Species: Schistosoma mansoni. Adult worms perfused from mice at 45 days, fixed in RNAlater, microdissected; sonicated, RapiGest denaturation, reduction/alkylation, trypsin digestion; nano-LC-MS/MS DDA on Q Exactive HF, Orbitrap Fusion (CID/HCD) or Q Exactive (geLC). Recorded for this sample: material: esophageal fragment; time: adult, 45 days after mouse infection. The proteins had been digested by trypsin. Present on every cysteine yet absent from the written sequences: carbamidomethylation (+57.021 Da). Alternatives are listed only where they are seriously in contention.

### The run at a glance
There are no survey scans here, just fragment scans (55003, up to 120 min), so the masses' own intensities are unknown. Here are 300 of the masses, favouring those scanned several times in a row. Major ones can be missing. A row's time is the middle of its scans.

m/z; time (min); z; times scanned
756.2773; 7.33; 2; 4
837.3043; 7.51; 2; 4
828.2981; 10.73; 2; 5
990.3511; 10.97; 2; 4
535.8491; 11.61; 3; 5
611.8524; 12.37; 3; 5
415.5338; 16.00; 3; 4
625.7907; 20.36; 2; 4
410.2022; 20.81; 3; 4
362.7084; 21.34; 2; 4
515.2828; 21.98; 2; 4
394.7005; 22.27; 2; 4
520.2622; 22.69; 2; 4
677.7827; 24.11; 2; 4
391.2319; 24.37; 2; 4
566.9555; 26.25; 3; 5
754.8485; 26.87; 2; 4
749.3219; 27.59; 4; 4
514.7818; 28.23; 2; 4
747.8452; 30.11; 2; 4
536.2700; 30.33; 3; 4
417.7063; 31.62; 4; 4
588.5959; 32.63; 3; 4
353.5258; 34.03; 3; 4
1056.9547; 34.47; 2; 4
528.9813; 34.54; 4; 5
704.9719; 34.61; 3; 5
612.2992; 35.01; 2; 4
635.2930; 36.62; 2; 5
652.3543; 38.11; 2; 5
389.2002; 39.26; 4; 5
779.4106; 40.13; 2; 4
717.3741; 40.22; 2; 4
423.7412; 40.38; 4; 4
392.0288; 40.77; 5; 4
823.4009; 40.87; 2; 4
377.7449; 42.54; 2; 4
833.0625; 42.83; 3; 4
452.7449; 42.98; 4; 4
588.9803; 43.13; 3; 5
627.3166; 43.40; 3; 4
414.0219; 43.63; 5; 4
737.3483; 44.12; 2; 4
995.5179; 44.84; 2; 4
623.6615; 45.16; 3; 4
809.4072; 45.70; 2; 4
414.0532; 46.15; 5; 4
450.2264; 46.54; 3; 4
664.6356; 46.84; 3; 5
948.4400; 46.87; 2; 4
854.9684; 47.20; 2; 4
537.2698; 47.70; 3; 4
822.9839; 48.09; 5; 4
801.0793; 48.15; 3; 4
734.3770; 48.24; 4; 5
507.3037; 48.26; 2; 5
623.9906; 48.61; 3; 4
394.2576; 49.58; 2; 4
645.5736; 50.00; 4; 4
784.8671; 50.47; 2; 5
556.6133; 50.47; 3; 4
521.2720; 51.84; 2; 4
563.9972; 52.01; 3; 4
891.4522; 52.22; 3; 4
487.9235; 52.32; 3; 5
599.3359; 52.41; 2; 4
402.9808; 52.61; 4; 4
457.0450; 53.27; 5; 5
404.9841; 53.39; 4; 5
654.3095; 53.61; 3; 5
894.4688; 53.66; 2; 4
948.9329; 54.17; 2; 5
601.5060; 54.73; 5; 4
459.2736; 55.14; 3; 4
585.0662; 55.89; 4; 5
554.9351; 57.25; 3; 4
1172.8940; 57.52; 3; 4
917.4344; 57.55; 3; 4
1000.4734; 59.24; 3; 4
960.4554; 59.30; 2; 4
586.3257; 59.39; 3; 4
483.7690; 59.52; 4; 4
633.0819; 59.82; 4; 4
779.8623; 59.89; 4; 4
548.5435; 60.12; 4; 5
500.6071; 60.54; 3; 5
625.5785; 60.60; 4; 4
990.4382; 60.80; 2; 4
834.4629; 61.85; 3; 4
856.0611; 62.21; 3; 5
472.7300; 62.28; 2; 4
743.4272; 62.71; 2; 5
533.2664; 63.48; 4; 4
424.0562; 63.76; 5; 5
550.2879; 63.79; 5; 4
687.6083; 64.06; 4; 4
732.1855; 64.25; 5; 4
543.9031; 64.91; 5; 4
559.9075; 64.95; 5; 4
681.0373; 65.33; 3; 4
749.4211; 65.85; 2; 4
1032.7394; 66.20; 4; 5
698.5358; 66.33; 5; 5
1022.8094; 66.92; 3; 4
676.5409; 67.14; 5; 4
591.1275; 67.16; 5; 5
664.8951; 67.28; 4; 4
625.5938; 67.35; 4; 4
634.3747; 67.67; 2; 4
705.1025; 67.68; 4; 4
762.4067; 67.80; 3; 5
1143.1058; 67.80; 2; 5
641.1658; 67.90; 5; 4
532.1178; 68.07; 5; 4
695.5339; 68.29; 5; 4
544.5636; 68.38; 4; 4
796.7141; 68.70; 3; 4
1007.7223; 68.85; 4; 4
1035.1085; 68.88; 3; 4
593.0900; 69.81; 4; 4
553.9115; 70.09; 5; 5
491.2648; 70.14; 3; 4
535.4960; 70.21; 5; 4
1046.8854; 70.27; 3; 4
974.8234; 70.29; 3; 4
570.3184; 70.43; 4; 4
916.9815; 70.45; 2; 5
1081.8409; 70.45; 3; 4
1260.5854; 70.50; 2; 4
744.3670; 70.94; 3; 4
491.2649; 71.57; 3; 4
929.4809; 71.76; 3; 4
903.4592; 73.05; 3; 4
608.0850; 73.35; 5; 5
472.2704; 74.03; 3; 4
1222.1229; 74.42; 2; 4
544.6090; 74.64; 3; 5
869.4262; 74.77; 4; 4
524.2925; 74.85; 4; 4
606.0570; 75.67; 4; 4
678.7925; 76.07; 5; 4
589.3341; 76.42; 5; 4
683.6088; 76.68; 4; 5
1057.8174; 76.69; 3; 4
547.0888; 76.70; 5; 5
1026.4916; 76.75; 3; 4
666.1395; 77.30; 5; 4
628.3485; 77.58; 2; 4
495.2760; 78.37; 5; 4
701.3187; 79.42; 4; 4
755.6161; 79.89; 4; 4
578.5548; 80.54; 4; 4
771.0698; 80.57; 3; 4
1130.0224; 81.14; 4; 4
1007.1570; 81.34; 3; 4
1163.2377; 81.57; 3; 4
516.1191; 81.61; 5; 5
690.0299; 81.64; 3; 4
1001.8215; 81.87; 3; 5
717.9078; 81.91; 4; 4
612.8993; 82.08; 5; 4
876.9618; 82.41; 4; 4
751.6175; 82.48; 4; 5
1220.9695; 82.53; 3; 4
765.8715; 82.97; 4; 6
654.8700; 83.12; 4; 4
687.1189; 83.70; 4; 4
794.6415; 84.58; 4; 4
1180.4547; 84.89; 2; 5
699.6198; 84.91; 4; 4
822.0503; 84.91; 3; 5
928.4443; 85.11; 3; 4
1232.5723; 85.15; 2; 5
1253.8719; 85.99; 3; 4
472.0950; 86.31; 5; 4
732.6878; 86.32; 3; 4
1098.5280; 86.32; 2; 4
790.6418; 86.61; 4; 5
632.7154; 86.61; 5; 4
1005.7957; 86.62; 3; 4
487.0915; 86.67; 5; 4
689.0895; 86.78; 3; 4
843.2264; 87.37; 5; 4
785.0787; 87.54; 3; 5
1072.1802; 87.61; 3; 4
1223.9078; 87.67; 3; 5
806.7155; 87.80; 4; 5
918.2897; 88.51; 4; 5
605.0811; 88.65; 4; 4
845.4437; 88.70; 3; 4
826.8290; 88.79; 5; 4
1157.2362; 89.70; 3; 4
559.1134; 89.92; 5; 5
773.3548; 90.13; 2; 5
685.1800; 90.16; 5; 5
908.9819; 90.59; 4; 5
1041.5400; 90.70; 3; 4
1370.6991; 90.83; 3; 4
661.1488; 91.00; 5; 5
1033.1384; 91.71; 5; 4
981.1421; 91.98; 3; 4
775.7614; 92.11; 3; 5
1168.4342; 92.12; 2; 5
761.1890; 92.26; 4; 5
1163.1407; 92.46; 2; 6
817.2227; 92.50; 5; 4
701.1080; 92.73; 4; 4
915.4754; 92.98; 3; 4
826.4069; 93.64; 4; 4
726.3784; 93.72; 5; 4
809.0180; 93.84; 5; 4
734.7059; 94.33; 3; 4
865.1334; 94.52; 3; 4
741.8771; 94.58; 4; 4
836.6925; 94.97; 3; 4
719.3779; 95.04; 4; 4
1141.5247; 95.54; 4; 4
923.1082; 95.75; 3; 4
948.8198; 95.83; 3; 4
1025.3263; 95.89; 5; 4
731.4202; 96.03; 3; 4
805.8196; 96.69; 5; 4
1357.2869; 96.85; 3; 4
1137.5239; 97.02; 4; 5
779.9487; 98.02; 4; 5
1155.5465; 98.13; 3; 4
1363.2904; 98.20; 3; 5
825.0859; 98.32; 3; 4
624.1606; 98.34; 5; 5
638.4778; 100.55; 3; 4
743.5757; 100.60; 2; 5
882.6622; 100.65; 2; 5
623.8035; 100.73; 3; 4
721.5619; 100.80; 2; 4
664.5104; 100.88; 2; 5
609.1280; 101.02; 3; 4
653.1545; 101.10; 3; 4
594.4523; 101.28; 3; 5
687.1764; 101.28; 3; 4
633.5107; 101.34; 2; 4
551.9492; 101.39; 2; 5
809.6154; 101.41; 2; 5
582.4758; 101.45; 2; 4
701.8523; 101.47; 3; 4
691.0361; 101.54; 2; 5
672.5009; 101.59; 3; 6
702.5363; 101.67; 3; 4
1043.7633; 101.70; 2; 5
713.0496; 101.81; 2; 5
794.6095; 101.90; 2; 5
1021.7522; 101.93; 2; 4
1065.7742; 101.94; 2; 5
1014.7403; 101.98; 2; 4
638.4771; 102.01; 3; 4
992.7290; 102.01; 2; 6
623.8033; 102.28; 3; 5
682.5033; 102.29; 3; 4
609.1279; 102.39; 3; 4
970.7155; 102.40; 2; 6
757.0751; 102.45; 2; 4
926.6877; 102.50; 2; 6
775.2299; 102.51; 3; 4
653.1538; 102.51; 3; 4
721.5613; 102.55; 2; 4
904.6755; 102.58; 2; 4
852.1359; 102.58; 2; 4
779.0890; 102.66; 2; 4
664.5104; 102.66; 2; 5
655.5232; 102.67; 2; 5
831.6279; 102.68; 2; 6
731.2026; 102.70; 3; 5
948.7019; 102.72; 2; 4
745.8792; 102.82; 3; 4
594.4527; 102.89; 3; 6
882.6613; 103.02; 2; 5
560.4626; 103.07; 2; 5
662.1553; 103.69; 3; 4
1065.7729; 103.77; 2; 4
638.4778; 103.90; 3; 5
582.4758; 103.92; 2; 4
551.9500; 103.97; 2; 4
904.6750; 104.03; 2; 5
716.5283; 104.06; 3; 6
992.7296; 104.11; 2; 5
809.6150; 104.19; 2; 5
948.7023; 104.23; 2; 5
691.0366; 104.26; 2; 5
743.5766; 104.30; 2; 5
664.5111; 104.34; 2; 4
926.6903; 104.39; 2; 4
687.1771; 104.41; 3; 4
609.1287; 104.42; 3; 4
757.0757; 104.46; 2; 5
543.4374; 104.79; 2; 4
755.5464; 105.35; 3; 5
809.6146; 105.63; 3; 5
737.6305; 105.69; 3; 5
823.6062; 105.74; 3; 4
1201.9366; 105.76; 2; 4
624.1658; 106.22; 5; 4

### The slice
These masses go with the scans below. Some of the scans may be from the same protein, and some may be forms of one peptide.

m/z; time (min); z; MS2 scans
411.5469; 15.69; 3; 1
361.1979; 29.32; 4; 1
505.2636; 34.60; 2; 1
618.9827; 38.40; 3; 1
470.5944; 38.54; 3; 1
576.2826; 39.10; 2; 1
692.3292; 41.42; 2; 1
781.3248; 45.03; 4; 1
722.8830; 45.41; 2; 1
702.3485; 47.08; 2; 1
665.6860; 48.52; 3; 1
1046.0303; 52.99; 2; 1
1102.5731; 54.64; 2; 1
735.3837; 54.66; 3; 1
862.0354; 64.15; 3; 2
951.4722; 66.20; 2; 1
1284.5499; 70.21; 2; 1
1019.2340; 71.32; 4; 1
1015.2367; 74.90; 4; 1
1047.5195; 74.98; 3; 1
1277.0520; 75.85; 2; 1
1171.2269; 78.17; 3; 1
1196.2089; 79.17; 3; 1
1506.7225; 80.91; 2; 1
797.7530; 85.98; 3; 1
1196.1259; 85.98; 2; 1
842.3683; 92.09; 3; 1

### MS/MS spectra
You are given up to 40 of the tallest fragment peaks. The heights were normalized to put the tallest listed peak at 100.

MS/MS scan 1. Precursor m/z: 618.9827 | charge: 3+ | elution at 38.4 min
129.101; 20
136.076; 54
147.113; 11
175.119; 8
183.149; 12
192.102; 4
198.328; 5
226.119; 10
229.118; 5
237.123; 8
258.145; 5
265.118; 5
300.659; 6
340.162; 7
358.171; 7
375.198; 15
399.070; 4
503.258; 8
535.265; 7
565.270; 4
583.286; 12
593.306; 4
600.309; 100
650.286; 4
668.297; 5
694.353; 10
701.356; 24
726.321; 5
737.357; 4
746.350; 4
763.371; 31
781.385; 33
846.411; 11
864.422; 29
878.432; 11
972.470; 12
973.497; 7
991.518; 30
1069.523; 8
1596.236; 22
Match: LDINHTSPIYTPQNNK
Chance of being right: 99%
Labelled peaks: y1-H2O 129.101 | imm. Y 136.076 | y1 147.113 | internal PQ 226.119 | b2 229.118 | internal YT-CO 237.123 | internal YT 265.118 | y5++ 300.659 | internal PQN 340.162 | y3-NH3 358.171 | y3 375.198 | y4 503.258 | y5-NH3 583.286 | b5 593.306 | y5 600.309 | b6 694.353 | y6 701.356 | b7-H2O 763.371 | b7 781.385 | y7-H2O 846.411 | y7 864.422 | b8 878.432 | b9 991.518

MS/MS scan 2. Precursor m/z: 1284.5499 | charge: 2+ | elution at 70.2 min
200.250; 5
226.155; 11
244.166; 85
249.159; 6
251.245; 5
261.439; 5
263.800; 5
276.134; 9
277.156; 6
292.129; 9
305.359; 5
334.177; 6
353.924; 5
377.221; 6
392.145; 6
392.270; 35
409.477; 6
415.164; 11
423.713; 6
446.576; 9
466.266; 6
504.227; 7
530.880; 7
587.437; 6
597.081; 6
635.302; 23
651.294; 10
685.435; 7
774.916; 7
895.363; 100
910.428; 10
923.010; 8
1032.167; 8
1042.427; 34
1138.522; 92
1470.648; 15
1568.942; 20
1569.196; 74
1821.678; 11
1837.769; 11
Match: IYGAEEEDM(ox)TQFPMFQFEDPK
Chance of being right: 90%
Labelled peaks: y2-H2O 226.155 | y2 244.166 | a2 249.159 | b2 277.156 | internal YGA 292.129 | b3 334.177 | internal FED 392.145 | internal QFPM 504.227 | y5 635.302 | internal PMFQF 651.294 | y7 910.428 | y9 1138.522

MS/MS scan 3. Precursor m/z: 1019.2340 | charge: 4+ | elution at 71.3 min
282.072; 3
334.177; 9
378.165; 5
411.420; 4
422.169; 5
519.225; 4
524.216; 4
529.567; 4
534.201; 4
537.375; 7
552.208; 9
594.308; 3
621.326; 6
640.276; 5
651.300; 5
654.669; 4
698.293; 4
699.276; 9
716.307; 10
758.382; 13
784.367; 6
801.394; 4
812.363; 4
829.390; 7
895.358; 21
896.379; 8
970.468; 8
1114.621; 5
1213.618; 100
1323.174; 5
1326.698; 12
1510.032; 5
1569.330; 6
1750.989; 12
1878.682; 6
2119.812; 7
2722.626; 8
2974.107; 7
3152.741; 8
Match: IYGAEEEDMTQFPM(ox)FQFEDPKVVIPASSLHVDYPK
Chance of being right: 30%
Runners-up: IYGAEEEDM(ox)TQFPMFQFEDPKVVIPASSLHVDYPK, probability 30%
Labelled peaks, taking the likeliest candidate: b3 334.177 | internal VDY 378.165 | internal PKVVI 537.375 | y5 621.326 | y6 758.382 | y11 1213.618 | y12 1326.698

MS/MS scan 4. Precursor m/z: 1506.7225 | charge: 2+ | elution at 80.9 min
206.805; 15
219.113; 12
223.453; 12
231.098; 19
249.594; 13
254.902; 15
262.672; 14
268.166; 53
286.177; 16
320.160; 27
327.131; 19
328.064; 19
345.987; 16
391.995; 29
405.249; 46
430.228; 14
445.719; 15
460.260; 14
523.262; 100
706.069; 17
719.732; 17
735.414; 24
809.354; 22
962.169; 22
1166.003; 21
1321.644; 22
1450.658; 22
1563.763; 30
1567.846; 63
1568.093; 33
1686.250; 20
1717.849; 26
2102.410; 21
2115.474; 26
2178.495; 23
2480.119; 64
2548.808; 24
Match: ITAFVPNDGCLNFIEENDEVLVSGFGR
Chance of being right: 60%
Labelled peaks: b3-H2O 268.166 | b3 286.177 | internal TAF 320.160 | internal PND 327.131 | y5 523.262 | y7 735.414 | y12 1321.644 | y14 1563.763

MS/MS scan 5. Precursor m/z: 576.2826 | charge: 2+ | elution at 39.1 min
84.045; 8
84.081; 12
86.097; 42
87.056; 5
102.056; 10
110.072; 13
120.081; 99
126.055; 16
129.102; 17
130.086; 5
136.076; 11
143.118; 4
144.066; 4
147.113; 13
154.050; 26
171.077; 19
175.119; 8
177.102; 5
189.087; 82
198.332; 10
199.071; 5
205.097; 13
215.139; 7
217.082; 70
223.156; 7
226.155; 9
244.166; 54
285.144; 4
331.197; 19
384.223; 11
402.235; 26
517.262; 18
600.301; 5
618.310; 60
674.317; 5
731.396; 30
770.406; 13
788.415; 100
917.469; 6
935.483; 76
Match: SEFGLTDASPK
Chance of being right: 99%
Labelled peaks: imm. E-H2O 84.045 | imm. K-NH3 84.081 | imm. L/I 86.097 | imm. E 102.056 | imm. F 120.081 | y1-H2O 129.102 | y1-NH3 130.086 | y1 147.113 | internal FG-CO 177.102 | a2 189.087 | b2-H2O 199.071 | internal FG 205.097 | internal LT 215.139 | b2 217.082 | y2-H2O 226.155 | y2 244.166 | y3 331.197 | y4-H2O 384.223 | y4 402.235 | y5 517.262 | y6-H2O 600.301 | y6 618.310 | y7 731.396 | y8-H2O 770.406 | y8 788.415 | y9-H2O 917.469 | y9 935.483

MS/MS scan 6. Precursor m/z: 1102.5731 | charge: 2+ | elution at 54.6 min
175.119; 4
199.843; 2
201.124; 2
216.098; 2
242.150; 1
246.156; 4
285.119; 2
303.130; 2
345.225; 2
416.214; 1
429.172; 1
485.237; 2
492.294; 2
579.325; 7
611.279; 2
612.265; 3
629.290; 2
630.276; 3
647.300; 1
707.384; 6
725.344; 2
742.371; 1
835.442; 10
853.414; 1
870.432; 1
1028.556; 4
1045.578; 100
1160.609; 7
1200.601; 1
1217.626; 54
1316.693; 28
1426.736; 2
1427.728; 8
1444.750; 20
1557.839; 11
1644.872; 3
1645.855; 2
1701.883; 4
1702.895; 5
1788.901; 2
Match: ISNTSGSLQVGDPIQQSFVAR
Chance of being right: 99%
Labelled peaks: y1 175.119 | b2 201.124 | internal NT 216.098 | internal LQ 242.150 | y2 246.156 | internal SNT-H2O 285.119 | internal SNT 303.130 | y3 345.225 | b4 416.214 | b5-H2O 485.237 | y4 492.294 | y5 579.325 | b7-H2O 629.290 | b7-NH3 630.276 | b7 647.300 | y6 707.384 | b8-H2O 742.371 | y7 835.442 | b9-H2O 870.432 | y9-NH3 1028.556 | y9 1045.578 | y10 1160.609 | y11-NH3 1200.601 | y11 1217.626 | y12 1316.693 | y13-H2O 1426.736 | y13-NH3 1427.728 | y13 1444.750 | y14 1557.839 | y15 1644.872 | y16 1701.883 | y16 13C 1702.895

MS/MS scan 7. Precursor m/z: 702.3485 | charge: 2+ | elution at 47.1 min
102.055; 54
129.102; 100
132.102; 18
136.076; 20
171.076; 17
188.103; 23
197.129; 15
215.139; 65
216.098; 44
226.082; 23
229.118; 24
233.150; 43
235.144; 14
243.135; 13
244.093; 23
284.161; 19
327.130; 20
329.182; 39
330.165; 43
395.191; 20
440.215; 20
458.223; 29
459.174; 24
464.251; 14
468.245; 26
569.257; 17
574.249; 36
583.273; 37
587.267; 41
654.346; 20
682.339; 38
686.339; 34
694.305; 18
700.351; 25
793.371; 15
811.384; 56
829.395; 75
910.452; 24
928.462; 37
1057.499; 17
Match: ELKDDVEVENTL
Chance of being right: 99%
Labelled peaks: a1 102.055 | y1 132.102 | internal NT-CO 188.103 | a2 215.139 | internal NT 216.098 | internal EN-H2O 226.082 | internal VE 229.118 | y2 233.150 | b2 243.135 | internal EN 244.093 | y3-H2O 329.182 | y3-NH3 330.165 | y4-H2O 458.223 | internal DDVE 459.174 | b4-H2O 468.245 | b5-H2O 583.273 | b6-H2O 682.339 | y6-H2O 686.339 | b6 700.351 | b7-H2O 811.384 | b7 829.395 | b8-H2O 910.452 | b8 928.462 | b9 1057.499

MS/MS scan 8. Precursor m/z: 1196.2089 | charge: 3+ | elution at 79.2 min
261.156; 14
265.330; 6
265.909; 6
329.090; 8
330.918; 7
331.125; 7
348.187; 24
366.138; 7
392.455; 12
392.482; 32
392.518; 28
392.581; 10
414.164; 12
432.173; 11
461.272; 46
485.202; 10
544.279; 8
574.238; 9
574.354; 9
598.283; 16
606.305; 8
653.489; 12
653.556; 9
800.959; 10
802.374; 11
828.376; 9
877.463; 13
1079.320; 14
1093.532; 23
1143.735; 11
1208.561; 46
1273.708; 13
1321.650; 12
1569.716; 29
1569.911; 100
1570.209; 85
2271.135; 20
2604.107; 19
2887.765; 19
Match: SDQTLAWAMSNLCIDNTTNEIDTDSSEILSNK
Chance of being right: 90%
Labelled peaks: y2 261.156 | b3 331.125 | y3 348.187 | b4-H2O 414.164 | b4 432.173 | y4 461.272 | y5 574.354 | b6-H2O 598.283 | b7 802.374 | y8 877.463 | y10 1093.532 | y11 1208.561 | y12 1321.650 | y28-NH3++ 1569.716 | y28-NH3++ 13C 1570.209

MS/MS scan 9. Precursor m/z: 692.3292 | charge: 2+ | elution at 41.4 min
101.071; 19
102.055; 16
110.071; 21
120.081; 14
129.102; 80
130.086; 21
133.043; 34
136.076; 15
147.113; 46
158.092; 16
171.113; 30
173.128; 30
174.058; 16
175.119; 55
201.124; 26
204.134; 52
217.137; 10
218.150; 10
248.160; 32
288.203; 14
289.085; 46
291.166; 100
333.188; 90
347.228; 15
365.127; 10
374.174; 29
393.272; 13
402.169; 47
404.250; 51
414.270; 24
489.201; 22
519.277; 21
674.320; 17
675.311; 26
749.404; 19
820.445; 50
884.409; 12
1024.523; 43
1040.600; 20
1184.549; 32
Match: TPCGFATVSDVTK selected as M+1
Chance of being right: 90%
Labelled peaks: imm. F 120.081 | y1-H2O 129.102 | y1-NH3 130.086 | imm. C(cam) 133.043 | y1 147.113 | a2 171.113 | y2 248.160 | y3 347.228 | internal CGF 365.127 | y7 749.404 | y8 820.445 | y10 1024.523

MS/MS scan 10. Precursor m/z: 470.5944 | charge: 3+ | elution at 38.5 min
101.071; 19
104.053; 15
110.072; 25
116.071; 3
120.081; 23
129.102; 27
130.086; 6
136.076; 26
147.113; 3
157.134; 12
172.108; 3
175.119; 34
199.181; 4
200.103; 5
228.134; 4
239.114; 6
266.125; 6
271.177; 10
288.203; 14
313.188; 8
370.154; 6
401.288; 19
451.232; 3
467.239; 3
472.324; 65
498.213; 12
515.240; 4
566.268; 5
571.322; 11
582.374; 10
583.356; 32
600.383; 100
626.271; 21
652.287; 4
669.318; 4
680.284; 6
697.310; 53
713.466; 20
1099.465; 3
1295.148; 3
Match: MTHQQAIQAIIR
Chance of being right: 99%
Labelled peaks: imm. Q 101.071 | imm. M 104.053 | imm. H 110.072 | internal QA-CO 172.108 | y1 175.119 | internal QA 200.103 | internal TH 239.114 | internal HQ 266.125 | y2-NH3 271.177 | y2 288.203 | internal QAI 313.188 | b3 370.154 | y3 401.288 | y4 472.324 | b4 498.213 | y5-NH3 583.356 | y5 600.383 | b5 626.271 | a6 669.318 | b6-NH3 680.284 | b6 697.310 | y6 713.466

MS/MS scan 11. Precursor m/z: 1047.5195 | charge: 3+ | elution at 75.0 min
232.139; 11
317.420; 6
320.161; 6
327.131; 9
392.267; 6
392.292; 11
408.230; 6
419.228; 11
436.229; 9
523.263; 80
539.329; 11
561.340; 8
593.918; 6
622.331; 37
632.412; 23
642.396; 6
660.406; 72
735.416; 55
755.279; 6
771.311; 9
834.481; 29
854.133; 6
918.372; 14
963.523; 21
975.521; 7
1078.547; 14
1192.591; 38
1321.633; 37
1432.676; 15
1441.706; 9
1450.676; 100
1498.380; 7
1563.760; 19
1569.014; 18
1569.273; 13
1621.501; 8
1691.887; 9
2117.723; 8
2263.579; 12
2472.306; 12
Match: KITAFVPNDGCLNFIEENDEVLVSGFGR
Chance of being right: 99%
Labelled peaks: y2 232.139 | internal TAF 320.161 | internal PND 327.131 | internal TAFV 419.228 | y4 436.229 | y5 523.263 | b5 561.340 | y6 622.331 | a6 632.412 | b6-H2O 642.396 | b6 660.406 | y7 735.416 | y8 834.481 | y9 963.523 | y10 1078.547 | y11 1192.591 | y12 1321.633 | y13-H2O 1432.676 | y13 1450.676 | y14 1563.760

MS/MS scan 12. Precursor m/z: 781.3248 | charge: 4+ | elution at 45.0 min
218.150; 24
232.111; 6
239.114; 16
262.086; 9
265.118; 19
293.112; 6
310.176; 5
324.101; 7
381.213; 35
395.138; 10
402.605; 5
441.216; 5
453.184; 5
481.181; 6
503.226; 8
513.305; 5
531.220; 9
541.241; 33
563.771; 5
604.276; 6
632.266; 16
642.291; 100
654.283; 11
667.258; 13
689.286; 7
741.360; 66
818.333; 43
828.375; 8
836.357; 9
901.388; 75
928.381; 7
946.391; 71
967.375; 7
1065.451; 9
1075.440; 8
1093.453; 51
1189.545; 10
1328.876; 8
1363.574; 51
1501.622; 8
Match: YETHTGEQFWDNNHGQNYCVTCYAK
Chance of being right: 99%
Labelled peaks: y2 218.150 | internal TH 239.114 | internal TC 262.086 | a2 265.118 | b2 293.112 | internal YC 324.101 | y3 381.213 | internal CYA 395.138 | internal DNNH 481.181 | a4 503.226 | b4 531.220 | y4 541.241 | b5 632.266 | y5 642.291 | b6 689.286 | y6 741.360 | b7 818.333 | y7 901.388 | b8-H2O 928.381 | b8 946.391 | b9-H2O 1075.440 | b9 1093.453 | y11 1363.574

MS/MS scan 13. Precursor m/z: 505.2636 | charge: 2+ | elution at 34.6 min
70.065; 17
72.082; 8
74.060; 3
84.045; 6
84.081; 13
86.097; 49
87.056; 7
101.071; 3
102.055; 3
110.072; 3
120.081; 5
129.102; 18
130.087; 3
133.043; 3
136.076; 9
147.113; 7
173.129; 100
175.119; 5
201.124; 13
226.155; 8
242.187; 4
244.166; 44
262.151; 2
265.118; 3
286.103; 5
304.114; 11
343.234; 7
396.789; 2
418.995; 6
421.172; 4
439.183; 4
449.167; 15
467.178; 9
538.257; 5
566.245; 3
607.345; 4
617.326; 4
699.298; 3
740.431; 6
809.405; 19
Match: SLSDTYVPK
Chance of being right: 99%
Labelled peaks: imm. P 70.065 | imm. V 72.082 | imm. T 74.060 | imm. K-NH3 84.081 | imm. L/I 86.097 | y1-H2O 129.102 | y1-NH3 130.087 | imm. Y 136.076 | y1 147.113 | a2 173.129 | b2 201.124 | y2-H2O 226.155 | y2 244.166 | internal TY 265.118 | internal SDT-H2O 286.103 | internal SDT 304.114 | y3 343.234 | internal SDTY 467.178 | y5 607.345 | y7 809.405

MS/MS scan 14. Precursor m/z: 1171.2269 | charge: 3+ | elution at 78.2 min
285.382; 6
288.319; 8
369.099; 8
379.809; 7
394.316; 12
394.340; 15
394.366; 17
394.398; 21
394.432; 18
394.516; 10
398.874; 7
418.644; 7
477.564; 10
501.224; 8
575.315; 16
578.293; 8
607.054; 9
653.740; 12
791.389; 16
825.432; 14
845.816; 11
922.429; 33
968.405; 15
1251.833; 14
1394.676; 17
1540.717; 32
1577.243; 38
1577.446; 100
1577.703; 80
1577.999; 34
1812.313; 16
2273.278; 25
Match: unassigned

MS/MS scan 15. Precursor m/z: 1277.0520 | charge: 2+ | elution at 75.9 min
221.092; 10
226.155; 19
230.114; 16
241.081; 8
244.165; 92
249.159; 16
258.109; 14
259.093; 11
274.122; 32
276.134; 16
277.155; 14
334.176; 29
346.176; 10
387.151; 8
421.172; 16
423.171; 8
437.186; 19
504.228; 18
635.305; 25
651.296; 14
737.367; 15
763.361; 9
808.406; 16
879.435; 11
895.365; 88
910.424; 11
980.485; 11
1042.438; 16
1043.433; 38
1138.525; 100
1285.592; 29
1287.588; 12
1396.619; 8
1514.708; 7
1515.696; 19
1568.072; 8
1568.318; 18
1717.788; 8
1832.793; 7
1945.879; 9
Match: IYGAEEEDMTQFPMFQFEDPK selected as M+1
Chance of being right: 85%
Labelled peaks: internal YG 221.092 | y2-H2O 226.155 | internal TQ 230.114 | internal EE-H2O 241.081 | y2 244.165 | a2 249.159 | internal GAE 258.109 | internal EE 259.093 | internal QF 276.134 | b2 277.155 | b3 334.176 | internal GAEE 387.151 | internal YGAE 421.172 | internal QFPM 504.228 | y5 635.305 | internal PMFQF 651.296 | y6 763.361 | y7 910.424 | y9 1138.525 | y10 1285.592 | y11-NH3 1396.619 | y12 1514.708

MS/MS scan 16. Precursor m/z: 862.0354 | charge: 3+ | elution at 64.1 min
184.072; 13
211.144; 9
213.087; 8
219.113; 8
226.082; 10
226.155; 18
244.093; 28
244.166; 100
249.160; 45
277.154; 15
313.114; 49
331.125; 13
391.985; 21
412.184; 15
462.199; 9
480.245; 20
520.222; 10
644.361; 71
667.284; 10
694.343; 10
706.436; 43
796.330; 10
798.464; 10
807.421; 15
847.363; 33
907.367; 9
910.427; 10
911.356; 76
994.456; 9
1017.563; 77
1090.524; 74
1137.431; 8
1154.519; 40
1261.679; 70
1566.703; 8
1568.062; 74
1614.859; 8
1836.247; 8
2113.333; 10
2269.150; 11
Compared with scan 2, the neutral mass is about 16.00 Da heavier. The peaks in common include scan 2's b2, y2 and y7. Moved by the same mass: scan 2's y9 to 1154.519.
Match: IYGAEEEDM(ox)TQFPM(ox)FQFEDPK
Chance of being right: 90%
Labelled peaks: y2-H2O 226.155 | y2 244.166 | a2 249.160 | b2 277.154 | internal QFPM(ox) 520.222 | internal PM(ox)FQFE 796.330 | b8 907.367 | y7 910.427 | y9-CH4SO 1090.524 | b10-H2O 1137.431 | y9 1154.519
Likely interfering peptide: FAQDPFPLYPGETLK (2+), giving b2 219.113 | b4 462.199 | y6 644.361 | y7 807.421 | y9 1017.563 | y11 1261.679

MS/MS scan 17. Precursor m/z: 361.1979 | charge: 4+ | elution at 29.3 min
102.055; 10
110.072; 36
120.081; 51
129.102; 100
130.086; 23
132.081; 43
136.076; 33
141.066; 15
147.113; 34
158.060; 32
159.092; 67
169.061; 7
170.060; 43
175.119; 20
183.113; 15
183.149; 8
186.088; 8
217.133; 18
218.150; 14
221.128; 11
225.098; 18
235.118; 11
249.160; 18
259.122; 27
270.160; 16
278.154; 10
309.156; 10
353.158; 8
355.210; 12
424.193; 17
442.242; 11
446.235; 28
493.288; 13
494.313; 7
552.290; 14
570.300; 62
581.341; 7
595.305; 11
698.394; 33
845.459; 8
Match: WKANPFKGASHAK
Chance of being right: 99%
Labelled peaks: imm. H 110.072 | imm. F 120.081 | y1-H2O 129.102 | y1-NH3 130.086 | y1 147.113 | imm. W 159.092 | y2 218.150 | internal GASH 353.158 | y3 355.210 | y4 442.242 | y6-H2O 552.290 | y6 570.300 | y7 698.394 | y8 845.459

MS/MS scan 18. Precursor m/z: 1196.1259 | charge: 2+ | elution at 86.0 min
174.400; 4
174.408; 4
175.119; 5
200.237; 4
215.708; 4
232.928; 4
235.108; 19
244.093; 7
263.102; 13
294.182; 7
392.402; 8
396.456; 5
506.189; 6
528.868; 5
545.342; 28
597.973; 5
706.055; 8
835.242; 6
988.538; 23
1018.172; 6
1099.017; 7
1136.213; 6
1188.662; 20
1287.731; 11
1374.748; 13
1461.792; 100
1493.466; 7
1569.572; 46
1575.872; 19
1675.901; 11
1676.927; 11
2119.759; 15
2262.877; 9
Match: DFDQPLTISSVSLGSLADISGLR
Chance of being right: 90%
Labelled peaks: y1 175.119 | a2 235.108 | internal DQ 244.093 | b2 263.102 | b4 506.189 | y5 545.342 | y10 988.538 | y12 1188.662 | y13 1287.731 | y14 1374.748 | y15 1461.792 | y17 1675.901

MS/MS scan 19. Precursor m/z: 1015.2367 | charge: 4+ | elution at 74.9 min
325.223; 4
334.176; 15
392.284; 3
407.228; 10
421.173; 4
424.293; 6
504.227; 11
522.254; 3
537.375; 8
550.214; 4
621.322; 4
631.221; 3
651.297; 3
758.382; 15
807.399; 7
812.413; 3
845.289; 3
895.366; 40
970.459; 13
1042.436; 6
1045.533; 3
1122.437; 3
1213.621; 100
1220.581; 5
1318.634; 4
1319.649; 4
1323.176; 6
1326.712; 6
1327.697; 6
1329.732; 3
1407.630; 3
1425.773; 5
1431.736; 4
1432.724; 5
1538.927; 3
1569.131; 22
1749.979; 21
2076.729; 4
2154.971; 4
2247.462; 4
Match: IYGAEEEDMTQFPMFQFEDPKVVIPASSLHVDYPK
Chance of being right: 90%
Labelled peaks: internal PKV 325.223 | b3 334.176 | y3 407.228 | internal YGAE 421.173 | internal PKVV 424.293 | internal QFPM 504.227 | y4 522.254 | internal PKVVI 537.375 | y5 621.322 | internal PMFQF 651.297 | y6 758.382 | y9 1045.533 | y11 1213.621 | y12 1326.712 | y13 1425.773 | y16 1749.979

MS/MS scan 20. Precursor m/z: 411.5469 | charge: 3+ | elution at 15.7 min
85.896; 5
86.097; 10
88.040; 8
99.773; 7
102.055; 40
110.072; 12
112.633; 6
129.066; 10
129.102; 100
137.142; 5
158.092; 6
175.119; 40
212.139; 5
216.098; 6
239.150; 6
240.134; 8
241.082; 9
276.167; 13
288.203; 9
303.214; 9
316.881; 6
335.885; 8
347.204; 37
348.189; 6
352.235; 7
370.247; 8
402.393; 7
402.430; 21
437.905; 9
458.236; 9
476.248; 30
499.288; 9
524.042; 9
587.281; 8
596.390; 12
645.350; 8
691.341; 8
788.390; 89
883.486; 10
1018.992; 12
Match: TNTKPDNSSLR
Chance of being right: 90%
Labelled peaks: imm. L/I 86.097 | imm. D 88.040 | y1-NH3 158.092 | y1 175.119 | b2 216.098 | y2 288.203 | y6 691.341 | y7 788.390
Likely interfering peptide: KQIEEQEATR (3+), giving y2 276.167 | y3 347.204 | b3 370.247 | y4 476.248 | b4 499.288

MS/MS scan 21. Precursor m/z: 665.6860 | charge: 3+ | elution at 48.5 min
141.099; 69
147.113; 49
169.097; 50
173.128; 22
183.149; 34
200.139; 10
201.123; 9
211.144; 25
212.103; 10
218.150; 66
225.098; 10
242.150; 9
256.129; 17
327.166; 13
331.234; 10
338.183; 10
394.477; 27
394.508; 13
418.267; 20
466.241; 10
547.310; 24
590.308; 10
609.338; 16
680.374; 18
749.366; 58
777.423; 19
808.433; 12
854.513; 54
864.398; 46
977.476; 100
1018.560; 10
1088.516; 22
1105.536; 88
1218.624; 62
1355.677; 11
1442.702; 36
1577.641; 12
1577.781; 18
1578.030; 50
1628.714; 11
Match: IPASAISHLQLDSDESIAK
Chance of being right: 99%
Labelled peaks: y1 147.113 | internal PA 169.097 | a2 183.149 | y2-H2O 200.139 | y2-NH3 201.123 | b2 211.144 | y2 218.150 | internal SH 225.098 | internal LQ 242.150 | internal PAS 256.129 | internal PASA 327.166 | y3 331.234 | internal ISH 338.183 | y4 418.267 | internal SHLQ 466.241 | y5 547.310 | y7 749.366 | b8 777.423 | y8 864.398 | y9 977.476 | b10 1018.560 | y10-NH3 1088.516 | y10 1105.536 | y11 1218.624 | y12 1355.677 | y13 1442.702 | b15 1577.781

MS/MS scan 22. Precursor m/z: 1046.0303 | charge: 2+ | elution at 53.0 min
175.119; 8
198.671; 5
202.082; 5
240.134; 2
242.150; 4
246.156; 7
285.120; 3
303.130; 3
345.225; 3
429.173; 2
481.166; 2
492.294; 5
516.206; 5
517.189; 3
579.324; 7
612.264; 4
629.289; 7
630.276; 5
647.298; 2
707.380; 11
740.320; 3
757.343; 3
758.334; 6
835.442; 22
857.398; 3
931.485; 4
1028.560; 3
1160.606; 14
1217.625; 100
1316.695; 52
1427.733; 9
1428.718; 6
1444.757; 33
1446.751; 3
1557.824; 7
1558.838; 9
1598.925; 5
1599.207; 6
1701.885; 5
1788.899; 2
Relative to scan 6, this peptide measures about 113.09 Da lighter. Recurring here: scan 6's y6, y7, y10, y11, y12, y13, y14 and y16. Moved by the same mass: scan 6's b4 to 303.130 (b3 here).
Match: SNTSGSLQVGDPIQQSFVAR
Chance of being right: 99%
Labelled peaks: y1 175.119 | b2 202.082 | internal LQ 242.150 | y2 246.156 | b3-H2O 285.120 | b3 303.130 | y3 345.225 | b5-H2O 429.173 | y4 492.294 | b6-H2O 516.206 | b6-NH3 517.189 | y5 579.324 | b7-H2O 629.289 | b7-NH3 630.276 | b7 647.298 | y6 707.380 | b8-H2O 757.343 | b8-NH3 758.334 | y7 835.442 | b9-NH3 857.398 | y9-NH3 1028.560 | y10 1160.606 | y11 1217.625 | y12 1316.695 | y13-NH3 1427.733 | y13 1444.757 | y14 1557.824 | y14 13C 1558.838 | y16 1701.885

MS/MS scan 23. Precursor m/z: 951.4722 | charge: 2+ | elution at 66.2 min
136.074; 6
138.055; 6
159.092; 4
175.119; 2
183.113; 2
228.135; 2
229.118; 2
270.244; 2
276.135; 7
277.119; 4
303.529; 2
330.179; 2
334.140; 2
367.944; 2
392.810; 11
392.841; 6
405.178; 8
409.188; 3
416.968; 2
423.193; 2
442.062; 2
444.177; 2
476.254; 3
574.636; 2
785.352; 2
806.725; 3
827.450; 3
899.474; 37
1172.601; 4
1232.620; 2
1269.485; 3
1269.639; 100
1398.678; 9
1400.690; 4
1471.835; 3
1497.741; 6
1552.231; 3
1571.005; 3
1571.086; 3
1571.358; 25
Match: AGFEVEPSWPCSGPLLR
Chance of being right: 90%
Labelled peaks: imm. W 159.092 | y1 175.119 | internal EV 229.118 | b3 276.135 | internal FE 277.119 | internal GFE 334.140 | b4 405.178 | y8 899.474 | y10 1172.601 | y11 1269.639 | y12 1398.678 | y13 1497.741

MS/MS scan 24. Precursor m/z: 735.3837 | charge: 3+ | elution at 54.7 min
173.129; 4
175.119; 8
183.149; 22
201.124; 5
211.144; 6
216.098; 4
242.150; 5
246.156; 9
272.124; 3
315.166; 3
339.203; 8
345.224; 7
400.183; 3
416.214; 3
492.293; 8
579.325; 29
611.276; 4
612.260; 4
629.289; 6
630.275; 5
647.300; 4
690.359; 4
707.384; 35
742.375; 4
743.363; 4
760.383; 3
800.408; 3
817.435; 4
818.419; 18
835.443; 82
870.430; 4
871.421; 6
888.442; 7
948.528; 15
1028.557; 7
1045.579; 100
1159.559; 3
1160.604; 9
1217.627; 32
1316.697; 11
The same neutral mass as scan 6, in a different charge state and at about the same time. Shared peaks include scan 6's y4, y5, y6, y7, y9, y10, y11 and y12.
Match: ISNTSGSLQVGDPIQQSFVAR
Chance of being right: 99%
Labelled peaks: a2 173.129 | y1 175.119 | internal PI-CO 183.149 | b2 201.124 | internal PI 211.144 | internal NT 216.098 | internal LQ 242.150 | y2 246.156 | internal VGD 272.124 | b3 315.166 | internal PIQ 339.203 | y3 345.224 | internal QVGD 400.183 | b4 416.214 | y4 492.293 | y5 579.325 | b7-H2O 629.289 | b7-NH3 630.275 | b7 647.300 | y6-NH3 690.359 | y6 707.384 | b8-H2O 742.375 | b8-NH3 743.363 | b8 760.383 | y7-H2O 817.435 | y7-NH3 818.419 | y7 835.443 | b9-H2O 870.430 | b9-NH3 871.421 | b9 888.442 | y8 948.528 | y9-NH3 1028.557 | y9 1045.579 | b12 1159.559 | y10 1160.604 | y11 1217.627 | y12 1316.697

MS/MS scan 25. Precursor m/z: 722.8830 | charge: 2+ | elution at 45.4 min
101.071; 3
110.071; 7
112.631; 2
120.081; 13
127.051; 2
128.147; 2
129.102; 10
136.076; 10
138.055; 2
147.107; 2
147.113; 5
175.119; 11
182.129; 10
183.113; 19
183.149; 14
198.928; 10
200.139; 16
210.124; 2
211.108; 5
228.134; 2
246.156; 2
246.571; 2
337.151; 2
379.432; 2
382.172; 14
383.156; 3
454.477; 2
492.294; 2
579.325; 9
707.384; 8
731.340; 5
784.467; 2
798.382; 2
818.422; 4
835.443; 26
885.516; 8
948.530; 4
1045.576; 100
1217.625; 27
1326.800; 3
Relative to scan 22, the neutral mass is about 646.29 Da lighter. The peaks in common include scan 22's y1, y2, y4, y5, y6, y7 and y11.
Match: QVGDPIQQSFVAR
Chance of being right: 99%
Labelled peaks: a1 101.071 | imm. F 120.081 | y1 175.119 | a2 200.139 | b2-H2O 210.124 | b2-NH3 211.108 | b2 228.134 | y2 246.156 | b4-H2O 382.172 | b4-NH3 383.156 | y4 492.294 | y5 579.325 | y6 707.384 | y7-NH3 818.422 | y7 835.443 | y8 948.530 | y9 1045.576 | y11 1217.625

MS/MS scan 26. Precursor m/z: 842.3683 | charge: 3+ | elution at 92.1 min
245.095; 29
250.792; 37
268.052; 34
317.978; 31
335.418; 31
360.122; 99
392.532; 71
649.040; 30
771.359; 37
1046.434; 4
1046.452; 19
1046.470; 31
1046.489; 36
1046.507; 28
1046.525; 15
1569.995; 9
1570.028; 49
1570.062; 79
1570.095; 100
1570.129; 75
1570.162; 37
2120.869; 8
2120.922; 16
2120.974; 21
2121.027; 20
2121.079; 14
Match: no peptide assigned

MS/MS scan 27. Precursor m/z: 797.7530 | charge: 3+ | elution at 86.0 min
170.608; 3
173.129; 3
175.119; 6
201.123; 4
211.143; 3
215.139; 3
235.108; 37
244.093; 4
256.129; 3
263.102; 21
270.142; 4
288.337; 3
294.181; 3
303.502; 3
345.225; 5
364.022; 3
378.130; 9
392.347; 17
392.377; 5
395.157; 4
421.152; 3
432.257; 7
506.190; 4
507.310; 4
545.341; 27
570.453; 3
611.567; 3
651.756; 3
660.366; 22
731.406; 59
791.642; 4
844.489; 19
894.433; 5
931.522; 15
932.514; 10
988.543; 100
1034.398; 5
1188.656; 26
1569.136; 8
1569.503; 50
The same neutral mass as scan 18, in a different charge state and at about the same time. The peaks in common include that scan's b2, b4, y1, y5, y10 and y12.
Match: DFDQPLTISSVSLGSLADISGLR
Chance of being right: 99%
Labelled peaks: internal IS-CO 173.129 | y1 175.119 | internal IS 201.123 | internal PL 211.143 | internal LT 215.139 | a2 235.108 | internal DQ 244.093 | b2 263.102 | y3 345.225 | b3 378.130 | y4 432.257 | b4 506.190 | y5 545.341 | y6 660.366 | y7 731.406 | y8 844.489 | y9 931.522 | y10 988.543 | y12 1188.656

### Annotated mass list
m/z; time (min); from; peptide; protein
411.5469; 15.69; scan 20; TNTKPDNSSLR; Putative lim domain (A0A3Q0KQT0)
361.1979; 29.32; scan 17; WKANPFKGASHAK; Small ribosomal subunit protein uS12 (G4VRC6)
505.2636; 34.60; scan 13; SLSDTYVPK; Protein phosphatase 1 binding protein, putative (A0A3Q0KQ98)
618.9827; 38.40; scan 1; LDINHTSPIYTPQNNK; Putative lim domain (A0A3Q0KQT0)
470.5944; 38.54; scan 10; MTHQQAIQAIIR; Putative lim domain (A0A3Q0KQT0)
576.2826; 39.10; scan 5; SEFGLTDASPK; ATP synthase-coupling factor 6, mitochondrial (A0A3Q0KUT8)
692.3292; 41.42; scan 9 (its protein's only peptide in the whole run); TPCGFATVSDVTK selected as M+1; alpha-1,2-Mannosidase (A0A5K4F5Q0) (rests on one peptide)
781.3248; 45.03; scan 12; YETHTGEQFWDNNHGQNYCVTCYAK; Protein phosphatase 1 binding protein, putative (A0A3Q0KQ98)
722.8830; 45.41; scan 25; QVGDPIQQSFVAR; ATP synthase-coupling factor 6, mitochondrial (A0A3Q0KUT8)
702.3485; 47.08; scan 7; ELKDDVEVENTL; ATP synthase-coupling factor 6, mitochondrial (A0A3Q0KUT8)
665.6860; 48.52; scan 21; IPASAISHLQLDSDESIAK; Protein phosphatase 1 binding protein, putative (A0A3Q0KQ98)
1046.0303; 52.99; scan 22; SNTSGSLQVGDPIQQSFVAR; ATP synthase-coupling factor 6, mitochondrial (A0A3Q0KUT8)
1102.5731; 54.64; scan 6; ISNTSGSLQVGDPIQQSFVAR; ATP synthase-coupling factor 6, mitochondrial (A0A3Q0KUT8)
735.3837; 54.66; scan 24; ISNTSGSLQVGDPIQQSFVAR; ATP synthase-coupling factor 6, mitochondrial (A0A3Q0KUT8)
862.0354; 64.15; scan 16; IYGAEEEDM(ox)TQFPM(ox)FQFEDPK; ATP synthase-coupling factor 6, mitochondrial (A0A3Q0KUT8)
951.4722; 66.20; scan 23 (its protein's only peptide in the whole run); AGFEVEPSWPCSGPLLR; alpha-1,2-Mannosidase (A0A5K4F5Q0) (rests on one peptide)
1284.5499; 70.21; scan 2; IYGAEEEDM(ox)TQFPMFQFEDPK; ATP synthase-coupling factor 6, mitochondrial (A0A3Q0KUT8)
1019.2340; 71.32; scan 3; IYGAEEEDMTQFPM(ox)FQFEDPKVVIPASSLHVDYPK (only a guess); ATP synthase-coupling factor 6, mitochondrial (A0A3Q0KUT8), if the peptide is right
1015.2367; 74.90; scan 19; IYGAEEEDMTQFPMFQFEDPKVVIPASSLHVDYPK; ATP synthase-coupling factor 6, mitochondrial (A0A3Q0KUT8)
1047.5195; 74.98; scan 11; KITAFVPNDGCLNFIEENDEVLVSGFGR; Small ribosomal subunit protein uS12 (G4VRC6)
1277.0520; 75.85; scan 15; IYGAEEEDMTQFPMFQFEDPK selected as M+1; ATP synthase-coupling factor 6, mitochondrial (A0A3Q0KUT8)
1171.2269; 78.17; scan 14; unknown; -
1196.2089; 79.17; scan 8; SDQTLAWAMSNLCIDNTTNEIDTDSSEILSNK; Protein phosphatase 1 binding protein, putative (A0A3Q0KQ98)
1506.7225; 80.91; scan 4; ITAFVPNDGCLNFIEENDEVLVSGFGR (uncertain); Small ribosomal subunit protein uS12 (G4VRC6), if the peptide is right
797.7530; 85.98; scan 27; DFDQPLTISSVSLGSLADISGLR; Putative lim domain (A0A3Q0KQT0)
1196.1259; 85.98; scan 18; DFDQPLTISSVSLGSLADISGLR; Putative lim domain (A0A3Q0KQT0)
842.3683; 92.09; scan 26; unknown; -

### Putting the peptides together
- Scans 1, 10, 18, 20 and 27: 4 peptides of Putative lim domain (A0A3Q0KQT0). These scans cover residues 25-47, 63-74, 168-183 and 210-220 of its 412 residues.
- Scans 2, 5, 6, 7, 15, 16, 19, 22, 24 and 25: 7 peptides of ATP synthase-coupling factor 6, mitochondrial (A0A3Q0KUT8). These scans cover residues 24-44, 55-65 and 80-126 of its 126 residues. Scan 3 may belong here too.
- Scans 8, 12, 13 and 21: 4 peptides of Protein phosphatase 1 binding protein, putative (A0A3Q0KQ98). These scans cover residues 361-392, 489-497, 524-542 and 652-676 of its 690 residues.
- Scans 9 and 23: 2 peptides of alpha-1,2-Mannosidase (A0A5K4F5Q0). These scans cover residues 128-144 and 399-411 of its 636 residues.
- Scans 11 and 17: 2 peptides of Small ribosomal subunit protein uS12 (G4VRC6). These scans cover residues 38-50 and 82-109 of its 145 residues. Scan 4 may belong here too.